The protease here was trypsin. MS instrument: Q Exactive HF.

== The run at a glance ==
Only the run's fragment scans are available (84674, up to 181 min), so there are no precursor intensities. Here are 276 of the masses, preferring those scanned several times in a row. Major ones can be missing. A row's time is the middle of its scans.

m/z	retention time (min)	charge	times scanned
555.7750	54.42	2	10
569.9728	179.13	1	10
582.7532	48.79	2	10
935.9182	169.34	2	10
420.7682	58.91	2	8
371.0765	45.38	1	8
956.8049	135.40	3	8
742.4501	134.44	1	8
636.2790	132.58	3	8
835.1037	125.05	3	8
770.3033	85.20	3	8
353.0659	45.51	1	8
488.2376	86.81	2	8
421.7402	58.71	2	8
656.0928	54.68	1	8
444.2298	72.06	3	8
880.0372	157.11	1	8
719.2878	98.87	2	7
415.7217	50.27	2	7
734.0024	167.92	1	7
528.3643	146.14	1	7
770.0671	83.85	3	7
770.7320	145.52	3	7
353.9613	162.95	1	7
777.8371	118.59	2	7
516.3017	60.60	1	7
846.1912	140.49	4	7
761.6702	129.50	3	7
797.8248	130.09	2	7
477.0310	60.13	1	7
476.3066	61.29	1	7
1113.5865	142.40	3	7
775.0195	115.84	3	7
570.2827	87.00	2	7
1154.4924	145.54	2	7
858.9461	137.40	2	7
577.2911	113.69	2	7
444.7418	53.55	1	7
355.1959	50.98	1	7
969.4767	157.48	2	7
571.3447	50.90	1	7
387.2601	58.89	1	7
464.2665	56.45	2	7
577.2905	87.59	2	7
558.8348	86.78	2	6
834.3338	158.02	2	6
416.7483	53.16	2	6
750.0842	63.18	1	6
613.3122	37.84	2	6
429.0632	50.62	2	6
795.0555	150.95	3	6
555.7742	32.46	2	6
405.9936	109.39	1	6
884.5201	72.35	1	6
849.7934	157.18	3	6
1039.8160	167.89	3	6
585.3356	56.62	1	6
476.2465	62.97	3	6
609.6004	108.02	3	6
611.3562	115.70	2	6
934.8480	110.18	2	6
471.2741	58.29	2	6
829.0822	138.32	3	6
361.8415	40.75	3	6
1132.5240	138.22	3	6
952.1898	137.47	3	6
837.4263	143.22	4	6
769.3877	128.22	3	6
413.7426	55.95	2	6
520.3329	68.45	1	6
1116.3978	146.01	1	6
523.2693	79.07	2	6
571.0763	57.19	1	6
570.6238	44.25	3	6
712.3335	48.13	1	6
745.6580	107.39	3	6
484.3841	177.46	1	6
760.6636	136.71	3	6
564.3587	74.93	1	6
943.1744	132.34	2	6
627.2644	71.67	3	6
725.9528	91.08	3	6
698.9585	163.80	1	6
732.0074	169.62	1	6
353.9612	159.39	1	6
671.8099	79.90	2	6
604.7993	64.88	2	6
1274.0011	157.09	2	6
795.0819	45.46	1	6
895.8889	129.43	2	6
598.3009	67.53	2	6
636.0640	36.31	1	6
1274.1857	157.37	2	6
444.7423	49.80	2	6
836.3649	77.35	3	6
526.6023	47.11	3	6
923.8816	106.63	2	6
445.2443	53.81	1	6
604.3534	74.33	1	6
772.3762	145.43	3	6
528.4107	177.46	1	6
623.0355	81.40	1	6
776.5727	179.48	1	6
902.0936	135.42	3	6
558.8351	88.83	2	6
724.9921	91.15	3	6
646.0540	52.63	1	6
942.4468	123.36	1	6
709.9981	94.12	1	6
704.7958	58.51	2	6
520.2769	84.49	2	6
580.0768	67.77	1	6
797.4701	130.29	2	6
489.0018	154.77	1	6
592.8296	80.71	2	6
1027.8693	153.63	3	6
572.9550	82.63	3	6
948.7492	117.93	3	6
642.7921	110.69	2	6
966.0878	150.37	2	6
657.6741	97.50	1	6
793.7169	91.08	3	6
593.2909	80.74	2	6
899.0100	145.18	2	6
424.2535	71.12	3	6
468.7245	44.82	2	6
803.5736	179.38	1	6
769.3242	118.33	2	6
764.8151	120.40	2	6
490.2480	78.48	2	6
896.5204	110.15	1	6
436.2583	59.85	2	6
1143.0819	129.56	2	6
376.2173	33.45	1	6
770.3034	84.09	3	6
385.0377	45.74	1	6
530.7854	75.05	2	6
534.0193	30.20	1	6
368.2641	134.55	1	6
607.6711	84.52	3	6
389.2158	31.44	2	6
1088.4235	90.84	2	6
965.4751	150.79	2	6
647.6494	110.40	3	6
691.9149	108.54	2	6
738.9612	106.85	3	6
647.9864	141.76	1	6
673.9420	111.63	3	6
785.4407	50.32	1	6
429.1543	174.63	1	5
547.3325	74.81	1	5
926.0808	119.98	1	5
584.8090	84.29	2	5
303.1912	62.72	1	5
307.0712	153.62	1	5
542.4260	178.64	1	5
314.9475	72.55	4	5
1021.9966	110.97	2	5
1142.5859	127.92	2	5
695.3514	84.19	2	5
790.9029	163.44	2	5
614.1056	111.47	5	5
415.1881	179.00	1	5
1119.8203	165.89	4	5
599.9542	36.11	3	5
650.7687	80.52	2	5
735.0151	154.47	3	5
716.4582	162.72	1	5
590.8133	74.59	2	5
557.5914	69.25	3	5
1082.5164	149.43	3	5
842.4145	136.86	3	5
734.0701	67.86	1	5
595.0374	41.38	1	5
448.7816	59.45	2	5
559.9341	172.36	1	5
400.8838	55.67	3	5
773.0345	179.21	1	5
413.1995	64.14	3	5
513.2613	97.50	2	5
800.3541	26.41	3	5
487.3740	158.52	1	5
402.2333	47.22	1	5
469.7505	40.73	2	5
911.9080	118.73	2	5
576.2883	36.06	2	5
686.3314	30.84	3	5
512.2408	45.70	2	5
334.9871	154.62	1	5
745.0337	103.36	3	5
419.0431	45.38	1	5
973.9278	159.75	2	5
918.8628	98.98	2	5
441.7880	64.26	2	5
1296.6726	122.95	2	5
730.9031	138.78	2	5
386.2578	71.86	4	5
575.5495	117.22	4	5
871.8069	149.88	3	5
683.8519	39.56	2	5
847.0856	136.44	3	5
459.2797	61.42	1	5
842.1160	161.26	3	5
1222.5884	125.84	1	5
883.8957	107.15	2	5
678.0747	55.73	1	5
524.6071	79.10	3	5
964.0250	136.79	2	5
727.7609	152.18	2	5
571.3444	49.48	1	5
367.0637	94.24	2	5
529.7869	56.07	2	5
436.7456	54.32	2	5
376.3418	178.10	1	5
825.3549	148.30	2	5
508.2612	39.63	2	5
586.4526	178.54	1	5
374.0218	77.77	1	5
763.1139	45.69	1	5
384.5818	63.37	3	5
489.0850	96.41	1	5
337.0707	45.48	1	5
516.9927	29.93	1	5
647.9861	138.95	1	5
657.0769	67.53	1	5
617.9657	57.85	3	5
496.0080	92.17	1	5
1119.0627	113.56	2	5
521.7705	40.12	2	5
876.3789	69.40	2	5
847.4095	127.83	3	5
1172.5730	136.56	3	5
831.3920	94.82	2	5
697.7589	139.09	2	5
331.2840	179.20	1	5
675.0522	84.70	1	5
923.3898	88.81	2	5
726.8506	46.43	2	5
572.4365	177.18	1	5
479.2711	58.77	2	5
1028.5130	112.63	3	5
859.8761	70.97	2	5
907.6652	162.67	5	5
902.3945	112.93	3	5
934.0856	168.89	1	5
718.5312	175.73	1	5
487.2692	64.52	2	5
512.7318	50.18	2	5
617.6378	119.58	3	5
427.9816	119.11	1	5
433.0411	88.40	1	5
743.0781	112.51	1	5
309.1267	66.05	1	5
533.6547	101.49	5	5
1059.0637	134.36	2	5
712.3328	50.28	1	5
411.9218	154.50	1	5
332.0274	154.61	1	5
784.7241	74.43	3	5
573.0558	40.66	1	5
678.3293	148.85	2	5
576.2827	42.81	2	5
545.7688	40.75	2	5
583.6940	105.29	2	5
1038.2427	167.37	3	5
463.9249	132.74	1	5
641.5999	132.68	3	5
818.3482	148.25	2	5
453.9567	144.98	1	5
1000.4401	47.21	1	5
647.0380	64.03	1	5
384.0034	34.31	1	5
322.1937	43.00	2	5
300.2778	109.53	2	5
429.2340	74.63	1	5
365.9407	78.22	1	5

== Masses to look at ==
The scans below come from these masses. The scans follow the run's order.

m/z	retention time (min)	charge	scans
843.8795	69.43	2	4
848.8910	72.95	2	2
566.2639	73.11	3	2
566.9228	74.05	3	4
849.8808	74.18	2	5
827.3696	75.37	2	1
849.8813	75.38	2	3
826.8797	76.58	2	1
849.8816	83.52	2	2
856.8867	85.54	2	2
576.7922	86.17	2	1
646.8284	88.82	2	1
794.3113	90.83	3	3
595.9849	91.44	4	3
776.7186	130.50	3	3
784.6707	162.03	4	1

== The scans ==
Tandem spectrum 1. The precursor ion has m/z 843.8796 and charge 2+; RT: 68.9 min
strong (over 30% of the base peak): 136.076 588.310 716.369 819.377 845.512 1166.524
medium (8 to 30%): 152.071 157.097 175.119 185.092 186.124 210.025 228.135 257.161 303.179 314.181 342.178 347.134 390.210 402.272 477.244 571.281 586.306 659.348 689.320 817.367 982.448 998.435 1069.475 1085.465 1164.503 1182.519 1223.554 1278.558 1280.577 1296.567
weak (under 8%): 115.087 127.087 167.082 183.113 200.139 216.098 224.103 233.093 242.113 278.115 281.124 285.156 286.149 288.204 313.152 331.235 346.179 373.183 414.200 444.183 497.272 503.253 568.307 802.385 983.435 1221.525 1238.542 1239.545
ID: GGLYGGP[+15.9949]SYCGAPTSQR
Conf.: very low, 35%
Competing matches: none of these (moderate, 65%)
Annotated peaks: y(1) = 175.119; y(2) = 303.179; y(3) = 390.210; y(5) = 588.310; y(6) = 659.348; y(7) = 716.369; y(8) = 819.377; y(9) = 982.448; y(10) = 1069.475; y(11) = 1182.519; y(12) = 1239.545; y(13) = 1296.567; b(3) = 228.135; y(2)-17 = 286.149; y(5)-17 = 571.281; y(11)-18 = 1164.503; y(12)-18 = 1221.525; y(13)-18 = 1278.558; a(3) = 200.139; internal-SQ = 216.098; internal-YGG = 278.115; internal-PTSQ = 414.200; imm(Y) = 136.076

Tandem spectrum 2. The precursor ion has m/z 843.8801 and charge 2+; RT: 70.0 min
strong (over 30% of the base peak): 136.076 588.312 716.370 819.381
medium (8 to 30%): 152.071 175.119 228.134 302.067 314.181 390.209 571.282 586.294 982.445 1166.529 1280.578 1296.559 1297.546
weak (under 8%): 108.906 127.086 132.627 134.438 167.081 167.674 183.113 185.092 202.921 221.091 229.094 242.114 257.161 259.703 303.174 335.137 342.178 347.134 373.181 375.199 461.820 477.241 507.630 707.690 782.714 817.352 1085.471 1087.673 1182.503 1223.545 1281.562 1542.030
ID: no peptide assigned

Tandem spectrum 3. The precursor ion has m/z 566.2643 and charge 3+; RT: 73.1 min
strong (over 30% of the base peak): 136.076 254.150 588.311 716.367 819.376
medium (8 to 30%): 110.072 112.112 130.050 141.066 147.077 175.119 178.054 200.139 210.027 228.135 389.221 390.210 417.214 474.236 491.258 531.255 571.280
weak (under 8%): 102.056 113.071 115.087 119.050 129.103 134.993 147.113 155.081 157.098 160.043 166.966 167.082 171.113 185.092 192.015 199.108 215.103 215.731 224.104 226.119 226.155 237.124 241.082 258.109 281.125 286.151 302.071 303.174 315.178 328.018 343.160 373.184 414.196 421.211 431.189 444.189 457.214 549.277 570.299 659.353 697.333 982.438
ID: [+26.0157]-GGLYGGPSYCGAPTSQR
Conf.: low, 40%
Competing matches: none of these (low, 60%)
Annotated peaks: y(1) = 175.119; y(2) = 303.174; y(3) = 390.210; y(4) = 491.258; y(5) = 588.311; y(6) = 659.353; y(7) = 716.367; y(8) = 819.376; y(9) = 982.438; b(2) = 141.066; b(3) = 254.150; b(4) = 417.214; b(5) = 474.236; b(6) = 531.255; y(2)-17 = 286.151; y(3)-17 = 373.184; y(4)-18^2 = 237.124; y(5)-18 = 570.299; y(5)-17 = 571.280; b(8)-18 = 697.333; a(2) = 113.071; a(3) = 226.155; a(4) = 389.221; internal-GP = 155.081; internal-PS-28 = 157.098; internal-PS-18 = 167.082; internal-GL = 171.113; internal-PS = 185.092; internal-PT = 199.108; internal-GAP = 226.119; internal-PTSQ = 414.196; imm(Y) = 136.076

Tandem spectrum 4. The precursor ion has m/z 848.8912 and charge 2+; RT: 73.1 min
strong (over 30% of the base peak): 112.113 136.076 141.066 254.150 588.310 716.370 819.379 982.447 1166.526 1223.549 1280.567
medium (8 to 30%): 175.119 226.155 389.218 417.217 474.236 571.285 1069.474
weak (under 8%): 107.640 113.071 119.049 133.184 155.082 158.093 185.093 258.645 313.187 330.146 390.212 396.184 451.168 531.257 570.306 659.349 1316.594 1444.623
ID: [+26.0157]-GGLYGGPSYCGAPTSQR
Conf.: low, 40%
Competing matches: none of these (low, 60%)
Annotated peaks: y(1) = 175.119; y(3) = 390.212; y(5) = 588.310; y(6) = 659.349; y(7) = 716.370; y(8) = 819.379; y(9) = 982.447; y(10) = 1069.474; y(11) = 1166.526; y(12) = 1223.549; y(13) = 1280.567; b(2) = 141.066; b(3) = 254.150; b(4) = 417.217; b(5) = 474.236; b(6) = 531.257; y(1)-17 = 158.093; y(5)-18 = 570.306; y(5)-17 = 571.285; a(2) = 113.071; a(3) = 226.155; a(4) = 389.218; internal-GP = 155.082; internal-PS = 185.093; internal-PSYC = 451.168; imm(Y) = 136.076

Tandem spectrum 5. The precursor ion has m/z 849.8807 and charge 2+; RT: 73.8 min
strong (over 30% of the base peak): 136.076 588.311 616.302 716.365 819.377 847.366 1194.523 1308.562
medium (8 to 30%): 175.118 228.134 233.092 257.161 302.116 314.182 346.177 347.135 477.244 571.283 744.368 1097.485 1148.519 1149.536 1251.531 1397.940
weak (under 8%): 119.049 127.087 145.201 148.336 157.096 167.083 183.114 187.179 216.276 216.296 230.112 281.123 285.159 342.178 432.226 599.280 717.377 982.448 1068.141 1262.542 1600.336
ID: GGLYGGPS[+27.9949]YCGAPTSQR
Conf.: very low, 35%
Competing matches: none of these (moderate, 65%)
Annotated peaks: y(1) = 175.118; y(5) = 588.311; y(7) = 716.365; y(8) = 819.377; y(9) = 982.448; y(10) = 1097.485; y(11) = 1194.523; y(12) = 1251.531; y(13) = 1308.562; b(3) = 228.134; y(5)-17 = 571.283; imm(Y) = 136.076

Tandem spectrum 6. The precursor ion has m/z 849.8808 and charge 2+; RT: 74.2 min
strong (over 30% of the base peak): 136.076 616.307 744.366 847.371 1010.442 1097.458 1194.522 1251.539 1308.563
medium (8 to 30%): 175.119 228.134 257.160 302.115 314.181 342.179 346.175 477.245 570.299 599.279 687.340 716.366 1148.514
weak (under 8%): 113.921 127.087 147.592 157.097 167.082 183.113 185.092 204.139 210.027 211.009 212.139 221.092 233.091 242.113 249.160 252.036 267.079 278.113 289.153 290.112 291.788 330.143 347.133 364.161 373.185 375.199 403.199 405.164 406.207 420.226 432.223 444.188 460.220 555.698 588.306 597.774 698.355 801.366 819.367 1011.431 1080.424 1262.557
ID: GGLYGGPSYCGAPTS[+27.9949]QR
Conf.: very low, 25%
Competing matches: GGLYGGPSYCGAPT[+27.9949]SQR (very low, 15%); none of these (low, 60%)
Positional isomers that this scan does not fully resolve.
Annotated peaks for the leading candidate: y(1) = 175.119; y(5) = 616.307; y(6) = 687.340; y(7) = 744.366; y(8) = 847.371; y(9) = 1010.442; y(10) = 1097.458; y(11) = 1194.522; y(12) = 1251.539; y(13) = 1308.563; b(3) = 228.134; y(5)-17 = 599.279; b(4)-18 = 373.185; internal-PS-28 = 157.097; internal-PS-18 = 167.082; internal-PS = 185.092; internal-YG = 221.092; internal-GPS = 242.113; internal-YC = 267.079; internal-YGG = 278.113; imm(Y) = 136.076

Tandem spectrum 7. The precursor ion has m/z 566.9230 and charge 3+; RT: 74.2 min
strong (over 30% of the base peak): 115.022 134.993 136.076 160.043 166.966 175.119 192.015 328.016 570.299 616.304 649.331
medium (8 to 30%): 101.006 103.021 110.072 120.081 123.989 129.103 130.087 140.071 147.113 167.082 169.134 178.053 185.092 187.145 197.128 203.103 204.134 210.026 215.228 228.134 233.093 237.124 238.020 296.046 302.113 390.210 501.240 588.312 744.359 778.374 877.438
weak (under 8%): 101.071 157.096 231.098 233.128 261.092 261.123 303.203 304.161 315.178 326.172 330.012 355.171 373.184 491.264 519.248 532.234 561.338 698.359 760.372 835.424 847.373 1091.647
ID: GGLYGGPSYCGAPT[+27.9949]SQR
Conf.: very low, 35%
Competing matches: none of these (moderate, 65%)
Annotated peaks: y(1) = 175.119; y(3) = 390.210; y(4) = 519.248; y(5) = 616.304; y(7) = 744.359; y(8) = 847.373; b(3) = 228.134; y(4)-18 = 501.240; b(4)-18 = 373.184; imm(Q) = 101.071; imm(Y) = 136.076

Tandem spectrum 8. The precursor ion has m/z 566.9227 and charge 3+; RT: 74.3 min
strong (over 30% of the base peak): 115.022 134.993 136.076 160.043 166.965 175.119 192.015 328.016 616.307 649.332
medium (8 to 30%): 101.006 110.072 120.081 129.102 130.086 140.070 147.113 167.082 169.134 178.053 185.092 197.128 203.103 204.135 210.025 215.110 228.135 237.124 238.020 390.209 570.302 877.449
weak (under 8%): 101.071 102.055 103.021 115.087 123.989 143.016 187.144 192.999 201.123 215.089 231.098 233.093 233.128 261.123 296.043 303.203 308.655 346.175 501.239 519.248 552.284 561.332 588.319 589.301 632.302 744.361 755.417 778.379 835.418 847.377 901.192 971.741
ID: GGLYGGPSYCGAPT[+27.9949]SQR
Conf.: low, 40%
Competing matches: none of these (low, 60%)
Annotated peaks: y(1) = 175.119; y(3) = 390.209; y(4) = 519.248; y(5) = 616.307; y(5)^2 = 308.655; y(7) = 744.361; y(8) = 847.377; b(3) = 228.135; y(4)-18 = 501.239; imm(Q) = 101.071; imm(Y) = 136.076

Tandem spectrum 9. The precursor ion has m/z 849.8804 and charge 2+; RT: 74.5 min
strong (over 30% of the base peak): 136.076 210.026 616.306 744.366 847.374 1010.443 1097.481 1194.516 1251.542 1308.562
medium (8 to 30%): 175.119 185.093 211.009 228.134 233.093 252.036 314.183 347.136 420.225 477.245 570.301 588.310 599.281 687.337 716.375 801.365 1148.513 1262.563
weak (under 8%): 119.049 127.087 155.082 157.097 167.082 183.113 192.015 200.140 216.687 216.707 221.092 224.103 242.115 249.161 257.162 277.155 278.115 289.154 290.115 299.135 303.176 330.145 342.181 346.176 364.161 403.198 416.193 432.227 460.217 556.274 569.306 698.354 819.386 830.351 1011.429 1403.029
ID: GGLYGGPSYCGAPTS[+27.9949]QR
Conf.: very low, 25%
Competing matches: GGLYGGPSYCGAPT[+27.9949]SQR (very low, 15%); none of these (low, 60%)
Positional isomers that this scan does not fully resolve.
Annotated peaks for the leading candidate: y(1) = 175.119; y(2) = 303.176; y(5) = 616.306; y(6) = 687.337; y(7) = 744.366; y(8) = 847.374; y(9) = 1010.443; y(10) = 1097.481; y(11) = 1194.516; y(12) = 1251.542; y(13) = 1308.562; b(3) = 228.134; y(5)-17 = 599.281; y(8)-17 = 830.351; a(3) = 200.140; internal-GP-28 = 127.087; internal-GP = 155.082; internal-PS-28 = 157.097; internal-PS-18 = 167.082; internal-PS = 185.093; internal-YG = 221.092; internal-GPS-18 = 224.103; internal-GPS = 242.115; internal-LY-28 = 249.161; internal-LY = 277.155; internal-YGG = 278.115; internal-GGPS = 299.135; imm(Y) = 136.076

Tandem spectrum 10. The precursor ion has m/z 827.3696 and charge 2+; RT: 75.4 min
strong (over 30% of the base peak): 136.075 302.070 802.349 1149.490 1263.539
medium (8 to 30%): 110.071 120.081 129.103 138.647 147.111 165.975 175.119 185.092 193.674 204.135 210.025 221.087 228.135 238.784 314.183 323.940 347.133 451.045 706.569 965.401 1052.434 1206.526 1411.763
ID: GGLYGGPSYCGAPTSQ[-17.0265]R
Conf.: very low, 35%
Competing matches: none of these (moderate, 65%)
Annotated peaks: y(1) = 175.119; y(8) = 802.349; y(9) = 965.401; y(10) = 1052.434; y(11) = 1149.490; y(12) = 1206.526; y(13) = 1263.539; b(3) = 228.135; internal-PS = 185.092; imm(Y) = 136.075

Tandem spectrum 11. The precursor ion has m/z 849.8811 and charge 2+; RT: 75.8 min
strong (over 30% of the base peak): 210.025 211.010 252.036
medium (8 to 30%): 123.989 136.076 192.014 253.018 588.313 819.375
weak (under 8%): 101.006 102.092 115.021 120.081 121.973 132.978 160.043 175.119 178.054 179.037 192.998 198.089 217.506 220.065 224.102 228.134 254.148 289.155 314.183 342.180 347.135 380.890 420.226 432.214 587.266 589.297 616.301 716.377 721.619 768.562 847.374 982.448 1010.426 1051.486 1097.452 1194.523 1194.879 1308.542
ID: GGLYGGPS[+27.9949]YCGAPTSQR
Conf.: very low, 35%
Competing matches: none of these (moderate, 65%)
Annotated peaks: y(1) = 175.119; y(5) = 588.313; y(7) = 716.377; y(8) = 819.375; y(9) = 982.448; y(10) = 1097.452; y(11) = 1194.523; y(13) = 1308.542; b(3) = 228.134; imm(Y) = 136.076

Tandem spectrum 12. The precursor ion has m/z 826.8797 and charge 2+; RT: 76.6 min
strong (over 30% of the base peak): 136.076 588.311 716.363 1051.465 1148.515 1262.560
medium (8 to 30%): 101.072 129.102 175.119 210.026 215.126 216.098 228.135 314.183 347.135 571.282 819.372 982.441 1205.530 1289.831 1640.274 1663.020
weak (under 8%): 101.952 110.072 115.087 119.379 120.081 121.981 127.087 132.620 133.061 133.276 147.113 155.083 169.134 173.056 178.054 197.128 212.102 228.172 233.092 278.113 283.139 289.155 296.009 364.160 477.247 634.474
ID: GGLYGGPS[-18.0106]YCGAPTSQR
Conf.: low, 40%
Competing matches: none of these (low, 60%)
Annotated peaks: y(1) = 175.119; y(5) = 588.311; y(7) = 716.363; y(8) = 819.372; y(9) = 982.441; y(10) = 1051.465; y(11) = 1148.515; y(12) = 1205.530; y(13) = 1262.560; b(3) = 228.135; y(5)-17 = 571.282; internal-GP-28 = 127.087; internal-GP = 155.083; internal-GGP = 212.102; internal-SQ = 216.098; internal-S[-18.0106]Y = 233.092; internal-YGG = 278.113; imm(Q) = 101.072; imm(Y) = 136.076

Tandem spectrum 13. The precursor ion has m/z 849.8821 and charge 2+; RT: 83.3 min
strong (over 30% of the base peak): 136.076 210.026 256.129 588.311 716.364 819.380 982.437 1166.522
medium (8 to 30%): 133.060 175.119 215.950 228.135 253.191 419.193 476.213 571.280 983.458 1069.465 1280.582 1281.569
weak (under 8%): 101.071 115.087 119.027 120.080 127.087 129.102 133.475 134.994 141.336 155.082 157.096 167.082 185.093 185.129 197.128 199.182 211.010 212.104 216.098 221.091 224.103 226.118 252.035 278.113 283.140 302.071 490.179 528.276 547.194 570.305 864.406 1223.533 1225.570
ID: [+27.9949]-GGLYGGPSYCGAPTSQR
Conf.: low, 40%
Competing matches: none of these (low, 60%)
Annotated peaks: y(1) = 175.119; y(5) = 588.311; y(7) = 716.364; y(8) = 819.380; y(9) = 982.437; y(10) = 1069.465; y(11) = 1166.522; y(12) = 1223.533; y(13) = 1280.582; b(3) = 256.129; b(4) = 419.193; b(5) = 476.213; y(5)-18 = 570.305; y(5)-17 = 571.280; a(3) = 228.135; internal-GP-28 = 127.087; internal-GP = 155.082; internal-PS-28 = 157.096; internal-PS-18 = 167.082; internal-PS = 185.093; internal-GGP = 212.104; internal-SQ = 216.098; internal-YG = 221.091; internal-GAP = 226.118; internal-YGG = 278.113; imm(Q) = 101.071; imm(Y) = 136.076

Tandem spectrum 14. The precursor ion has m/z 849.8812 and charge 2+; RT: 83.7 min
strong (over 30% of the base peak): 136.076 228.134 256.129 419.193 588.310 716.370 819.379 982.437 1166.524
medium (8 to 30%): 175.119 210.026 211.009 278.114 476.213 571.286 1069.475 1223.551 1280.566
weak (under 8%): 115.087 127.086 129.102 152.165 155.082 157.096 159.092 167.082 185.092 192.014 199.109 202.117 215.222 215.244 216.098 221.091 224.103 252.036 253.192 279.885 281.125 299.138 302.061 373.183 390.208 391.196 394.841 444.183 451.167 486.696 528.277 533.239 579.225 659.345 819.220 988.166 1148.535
ID: [+27.9949]-GGLYGGPSYCGAPTSQR
Conf.: low, 40%
Competing matches: none of these (low, 60%)
Annotated peaks: y(1) = 175.119; y(3) = 390.208; y(5) = 588.310; y(6) = 659.345; y(7) = 716.370; y(8) = 819.379; y(9) = 982.437; y(10) = 1069.475; y(11) = 1166.524; y(12) = 1223.551; y(13) = 1280.566; b(3) = 256.129; b(4) = 419.193; b(5) = 476.213; b(6) = 533.239; y(3)-17 = 373.183; y(5)-17 = 571.286; a(3) = 228.134; a(4) = 391.196; internal-GP-28 = 127.086; internal-GP = 155.082; internal-PS-28 = 157.096; internal-PS-18 = 167.082; internal-PS = 185.092; internal-PT = 199.109; internal-SQ = 216.098; internal-YG = 221.091; internal-YGG = 278.114; internal-PSYC = 451.167; internal-PSYCGA = 579.225; imm(Y) = 136.076

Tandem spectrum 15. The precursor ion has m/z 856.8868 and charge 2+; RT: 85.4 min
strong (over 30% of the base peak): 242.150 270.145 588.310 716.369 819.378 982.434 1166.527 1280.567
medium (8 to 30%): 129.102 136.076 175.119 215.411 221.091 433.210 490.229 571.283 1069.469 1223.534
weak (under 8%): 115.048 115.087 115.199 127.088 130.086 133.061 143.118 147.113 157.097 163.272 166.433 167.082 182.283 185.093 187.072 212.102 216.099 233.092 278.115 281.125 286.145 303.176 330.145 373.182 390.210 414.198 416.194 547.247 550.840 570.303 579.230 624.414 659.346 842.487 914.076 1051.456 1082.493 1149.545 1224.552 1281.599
ID: [+42.0106]-GGLYGGPSYCGAPTSQR
Conf.: low, 40%
Competing matches: none of these (low, 60%)
Annotated peaks: y(1) = 175.119; y(2) = 303.176; y(3) = 390.210; y(5) = 588.310; y(6) = 659.346; y(7) = 716.369; y(8) = 819.378; y(9) = 982.434; y(10) = 1069.469; y(11) = 1166.527; y(12) = 1223.534; y(13) = 1280.567; b(3) = 270.145; b(4) = 433.210; b(5) = 490.229; b(6) = 547.247; y(3)-17 = 373.182; y(5)-18 = 570.303; y(5)-17 = 571.283; y(10)-18 = 1051.456; a(3) = 242.150; internal-PS-28 = 157.097; internal-PS-18 = 167.082; internal-PS = 185.093; internal-GGP = 212.102; internal-SQ = 216.099; internal-YG = 221.091; internal-YGG = 278.115; internal-PTSQ = 414.198; imm(Y) = 136.076

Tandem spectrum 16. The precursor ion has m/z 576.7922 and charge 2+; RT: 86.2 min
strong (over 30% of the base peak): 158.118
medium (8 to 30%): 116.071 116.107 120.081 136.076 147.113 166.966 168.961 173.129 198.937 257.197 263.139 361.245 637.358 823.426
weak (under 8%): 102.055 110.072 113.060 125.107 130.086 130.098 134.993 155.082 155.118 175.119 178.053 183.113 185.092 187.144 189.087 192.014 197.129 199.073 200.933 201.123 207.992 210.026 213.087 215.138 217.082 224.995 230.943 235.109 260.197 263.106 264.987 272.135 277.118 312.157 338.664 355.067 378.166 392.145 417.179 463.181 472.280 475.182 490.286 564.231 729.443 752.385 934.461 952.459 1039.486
ID: LSEADFETLK
Conf.: very high, 99%
Annotated peaks: y(1) = 147.113; y(2) = 260.197; y(3) = 361.245; y(4) = 490.286; y(5) = 637.358; y(6) = 752.385; y(7) = 823.426; y(8) = 952.459; y(9) = 1039.486; b(2) = 201.123; y(1)-17 = 130.086; y(4)-18 = 472.280; y(8)-18 = 934.461; b(2)-18 = 183.113; b(3)-18 = 312.157; a(2) = 173.129; internal-FET = 378.166; internal-DFE = 392.145; internal-EADF = 463.181; imm(E) = 102.055; imm(F) = 120.081

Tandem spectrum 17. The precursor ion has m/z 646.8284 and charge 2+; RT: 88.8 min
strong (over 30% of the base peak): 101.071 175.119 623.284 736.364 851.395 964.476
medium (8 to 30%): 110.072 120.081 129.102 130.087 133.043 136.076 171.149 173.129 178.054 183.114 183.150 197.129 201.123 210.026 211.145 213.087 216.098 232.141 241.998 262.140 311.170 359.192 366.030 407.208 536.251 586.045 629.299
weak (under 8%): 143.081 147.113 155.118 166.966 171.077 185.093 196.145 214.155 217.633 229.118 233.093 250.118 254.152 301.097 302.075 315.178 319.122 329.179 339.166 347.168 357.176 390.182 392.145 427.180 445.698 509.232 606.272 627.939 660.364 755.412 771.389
ID: LSQIDISEMTR
Conf.: very high, 99%
Annotated peaks: y(1) = 175.119; y(3) = 407.208; y(4) = 536.251; y(5) = 623.284; y(6) = 736.364; y(7) = 851.395; y(8) = 964.476; b(2) = 201.123; b(3) = 329.179; y(3)-17 = 390.182; b(2)-18 = 183.114; b(3)-18 = 311.170; a(2) = 173.129; internal-SQ = 216.098; internal-ID = 229.118; internal-MT = 233.093; internal-QID = 357.176; imm(Q) = 101.071

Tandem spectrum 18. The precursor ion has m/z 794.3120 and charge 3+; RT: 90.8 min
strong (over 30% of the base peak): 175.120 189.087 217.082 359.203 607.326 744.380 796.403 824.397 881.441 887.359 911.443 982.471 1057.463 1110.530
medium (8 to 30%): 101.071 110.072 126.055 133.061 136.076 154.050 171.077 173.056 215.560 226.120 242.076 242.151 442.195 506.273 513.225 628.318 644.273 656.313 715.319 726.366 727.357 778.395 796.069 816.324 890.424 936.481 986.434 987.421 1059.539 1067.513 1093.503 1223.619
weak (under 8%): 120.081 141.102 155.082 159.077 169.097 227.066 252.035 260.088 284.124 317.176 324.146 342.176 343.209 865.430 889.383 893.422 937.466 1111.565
ID: SEDGSDCGDADFDWHHTFPSR
Conf.: high, 90%
Annotated peaks: y(1) = 175.120; y(3) = 359.203; y(4) = 506.273; y(5) = 607.326; y(6) = 744.380; y(7) = 881.441; y(8) = 1067.513; b(2) = 217.082; y(3)-17 = 342.176; y(6)-18 = 726.366; y(6)-17 = 727.357; y(10)-18^2 = 656.313; y(15)-17^2 = 887.359; a(2) = 189.087; internal-DGS-18 = 242.076; internal-DGS = 260.088; imm(H) = 110.072; imm(F) = 120.081

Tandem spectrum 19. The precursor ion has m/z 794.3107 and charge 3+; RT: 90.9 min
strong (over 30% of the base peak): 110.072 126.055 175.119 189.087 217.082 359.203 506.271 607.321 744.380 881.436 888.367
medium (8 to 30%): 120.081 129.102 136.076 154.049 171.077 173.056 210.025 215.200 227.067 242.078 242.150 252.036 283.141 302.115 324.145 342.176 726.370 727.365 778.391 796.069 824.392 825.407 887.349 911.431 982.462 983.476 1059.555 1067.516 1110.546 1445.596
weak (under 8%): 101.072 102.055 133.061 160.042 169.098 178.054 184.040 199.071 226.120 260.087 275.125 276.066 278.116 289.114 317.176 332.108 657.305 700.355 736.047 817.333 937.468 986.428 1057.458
The same precursor as scan 18 and at about the same time. Recurring here: scan 18's b(2), y(1), y(3), y(4), y(5), y(6), y(7) and y(8).
ID: SEDGSDCGDADFDWHHTFPSR
Conf.: high, 90%
Annotated peaks: y(1) = 175.119; y(3) = 359.203; y(4) = 506.271; y(5) = 607.321; y(6) = 744.380; y(7) = 881.436; y(8) = 1067.516; b(2) = 217.082; b(3) = 332.108; y(3)-17 = 342.176; y(6)-18 = 726.370; y(6)-17 = 727.365; y(15)-17^2 = 887.349; b(2)-18 = 199.071; a(2) = 189.087; internal-DG = 173.056; internal-DGS-18 = 242.078; internal-DGS = 260.087; internal-HH = 275.125; internal-DCG = 276.066; internal-DW = 302.115; internal-WH = 324.145; imm(E) = 102.055; imm(H) = 110.072; imm(F) = 120.081

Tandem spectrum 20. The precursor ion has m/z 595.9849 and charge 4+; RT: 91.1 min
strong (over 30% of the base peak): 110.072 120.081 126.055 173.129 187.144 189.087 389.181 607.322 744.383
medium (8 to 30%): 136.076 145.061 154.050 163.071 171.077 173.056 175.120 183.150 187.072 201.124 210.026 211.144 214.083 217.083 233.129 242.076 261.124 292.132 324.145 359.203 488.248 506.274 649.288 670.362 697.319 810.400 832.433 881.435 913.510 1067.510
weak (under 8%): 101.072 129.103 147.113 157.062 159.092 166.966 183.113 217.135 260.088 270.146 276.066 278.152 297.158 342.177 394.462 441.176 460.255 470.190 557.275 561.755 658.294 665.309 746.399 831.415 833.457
The same neutral mass as scan 19, in a different charge state and at about the same time. The peaks in common include scan 19's b(2), y(1), y(3), y(4), y(5), y(6), y(7) and y(8).
ID: SEDGSDCGDADFDWHHTFPSR
Conf.: high, 90%
Annotated peaks: y(1) = 175.120; y(3) = 359.203; y(4) = 506.274; y(5) = 607.322; y(6) = 744.383; y(7) = 881.435; y(8) = 1067.510; y(10)^2 = 665.309; b(2) = 217.083; y(3)-17 = 342.177; a(2) = 189.087; internal-DGS-18 = 242.076; internal-DGS = 260.088; internal-DCG = 276.066; imm(H) = 110.072; imm(F) = 120.081; imm(W) = 159.092

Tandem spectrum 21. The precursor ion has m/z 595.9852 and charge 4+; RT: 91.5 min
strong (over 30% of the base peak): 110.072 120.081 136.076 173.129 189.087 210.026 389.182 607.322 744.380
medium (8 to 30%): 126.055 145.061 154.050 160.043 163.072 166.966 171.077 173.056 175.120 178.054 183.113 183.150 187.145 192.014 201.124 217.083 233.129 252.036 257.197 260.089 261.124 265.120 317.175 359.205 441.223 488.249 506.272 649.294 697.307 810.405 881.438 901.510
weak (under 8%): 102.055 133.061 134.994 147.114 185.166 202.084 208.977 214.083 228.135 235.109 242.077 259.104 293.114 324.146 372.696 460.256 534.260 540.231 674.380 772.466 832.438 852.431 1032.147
The same precursor as scan 20 and at about the same time. Recurring here: that scan's b(2), y(1), y(3), y(4), y(5), y(6) and y(7).
ID: SEDGSDCGDADFDWHHTFPSR
Conf.: high, 90%
Annotated peaks: y(1) = 175.120; y(3) = 359.205; y(4) = 506.272; y(5) = 607.322; y(6) = 744.380; y(6)^2 = 372.696; y(7) = 881.438; y(7)^2 = 441.223; y(8)^2 = 534.260; b(2) = 217.083; a(2) = 189.087; internal-DGS-18 = 242.077; internal-DGS = 260.089; imm(E) = 102.055; imm(H) = 110.072; imm(F) = 120.081

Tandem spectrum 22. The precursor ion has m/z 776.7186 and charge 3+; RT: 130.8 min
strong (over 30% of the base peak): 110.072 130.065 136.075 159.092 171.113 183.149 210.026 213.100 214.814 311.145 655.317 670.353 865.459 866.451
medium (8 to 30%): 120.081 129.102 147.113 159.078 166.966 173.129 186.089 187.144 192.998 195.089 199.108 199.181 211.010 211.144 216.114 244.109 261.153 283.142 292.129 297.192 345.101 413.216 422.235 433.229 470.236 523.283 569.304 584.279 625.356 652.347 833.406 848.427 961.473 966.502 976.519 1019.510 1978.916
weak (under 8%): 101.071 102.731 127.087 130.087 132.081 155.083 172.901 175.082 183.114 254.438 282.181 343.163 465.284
ID: TPPAGVFYQGWSATPIANGSLGH
Conf.: very high, 99%
Annotated peaks: y(2) = 213.100; y(4) = 413.216; y(5) = 470.236; y(6) = 584.279; y(7) = 655.317; y(9) = 865.459; y(9)^2 = 433.229; y(10) = 966.502; b(2) = 199.108; b(6) = 523.283; b(7) = 670.353; b(8) = 833.406; b(9) = 961.473; y(2)-18 = 195.089; y(9)-17 = 848.427; y(11)-18 = 1019.510; b(7)-18 = 652.347; a(2) = 171.113; internal-SA = 159.078; internal-PI-28 = 183.149; internal-QG = 186.089; internal-PI = 211.144; internal-GW-28 = 216.114; internal-GW = 244.109; internal-PIA = 282.181; internal-YQ = 292.129; internal-PPAGVF = 569.304; imm(Q) = 101.071; imm(H) = 110.072; imm(F) = 120.081; imm(Y) = 136.075; imm(W) = 159.092

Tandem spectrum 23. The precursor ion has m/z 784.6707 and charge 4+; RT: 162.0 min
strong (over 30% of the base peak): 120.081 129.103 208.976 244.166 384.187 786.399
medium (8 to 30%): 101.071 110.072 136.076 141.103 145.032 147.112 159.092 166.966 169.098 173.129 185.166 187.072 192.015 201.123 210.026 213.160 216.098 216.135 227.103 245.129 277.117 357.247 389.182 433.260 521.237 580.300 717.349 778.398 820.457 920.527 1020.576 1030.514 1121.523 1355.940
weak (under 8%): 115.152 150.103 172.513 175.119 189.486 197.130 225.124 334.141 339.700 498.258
ID: SKPEASSVPFFEITVPASQLTVSQFTLPK
Conf.: high, 90%
Annotated peaks: y(1) = 147.112; y(2) = 244.166; y(3) = 357.247; y(7) = 820.457; y(9) = 1020.576; b(2) = 216.135; b(8) = 786.399; b(10) = 1030.514; y(1)-18 = 129.103; b(11)-18^2 = 580.300; internal-PASQ = 384.187; internal-PFFE = 521.237; imm(Q) = 101.071; imm(F) = 120.081

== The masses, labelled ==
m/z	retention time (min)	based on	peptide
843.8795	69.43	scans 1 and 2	GGLYGGP[+15.9949]SYCGAPTSQR (only a guess)
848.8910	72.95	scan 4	[+26.0157]-GGLYGGPSYCGAPTSQR (only a guess)
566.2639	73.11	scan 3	[+26.0157]-GGLYGGPSYCGAPTSQR (only a guess)
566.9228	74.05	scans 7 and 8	GGLYGGPSYCGAPT[+27.9949]SQR (only a guess)
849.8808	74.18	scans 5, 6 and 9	GGLYGGPS[+27.9949]YCGAPTSQR (only a guess)
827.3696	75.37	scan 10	GGLYGGPSYCGAPTSQ[-17.0265]R (only a guess)
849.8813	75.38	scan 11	GGLYGGPS[+27.9949]YCGAPTSQR (only a guess)
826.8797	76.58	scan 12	GGLYGGPS[-18.0106]YCGAPTSQR (only a guess)
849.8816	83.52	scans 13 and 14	[+27.9949]-GGLYGGPSYCGAPTSQR (only a guess)
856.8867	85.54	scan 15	[+42.0106]-GGLYGGPSYCGAPTSQR (only a guess)
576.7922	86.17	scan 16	LSEADFETLK
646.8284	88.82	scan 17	LSQIDISEMTR
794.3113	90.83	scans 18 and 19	SEDGSDCGDADFDWHHTFPSR
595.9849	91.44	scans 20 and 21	SEDGSDCGDADFDWHHTFPSR
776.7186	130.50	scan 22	TPPAGVFYQGWSATPIANGSLGH
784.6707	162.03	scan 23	SKPEASSVPFFEITVPASQLTVSQFTLPK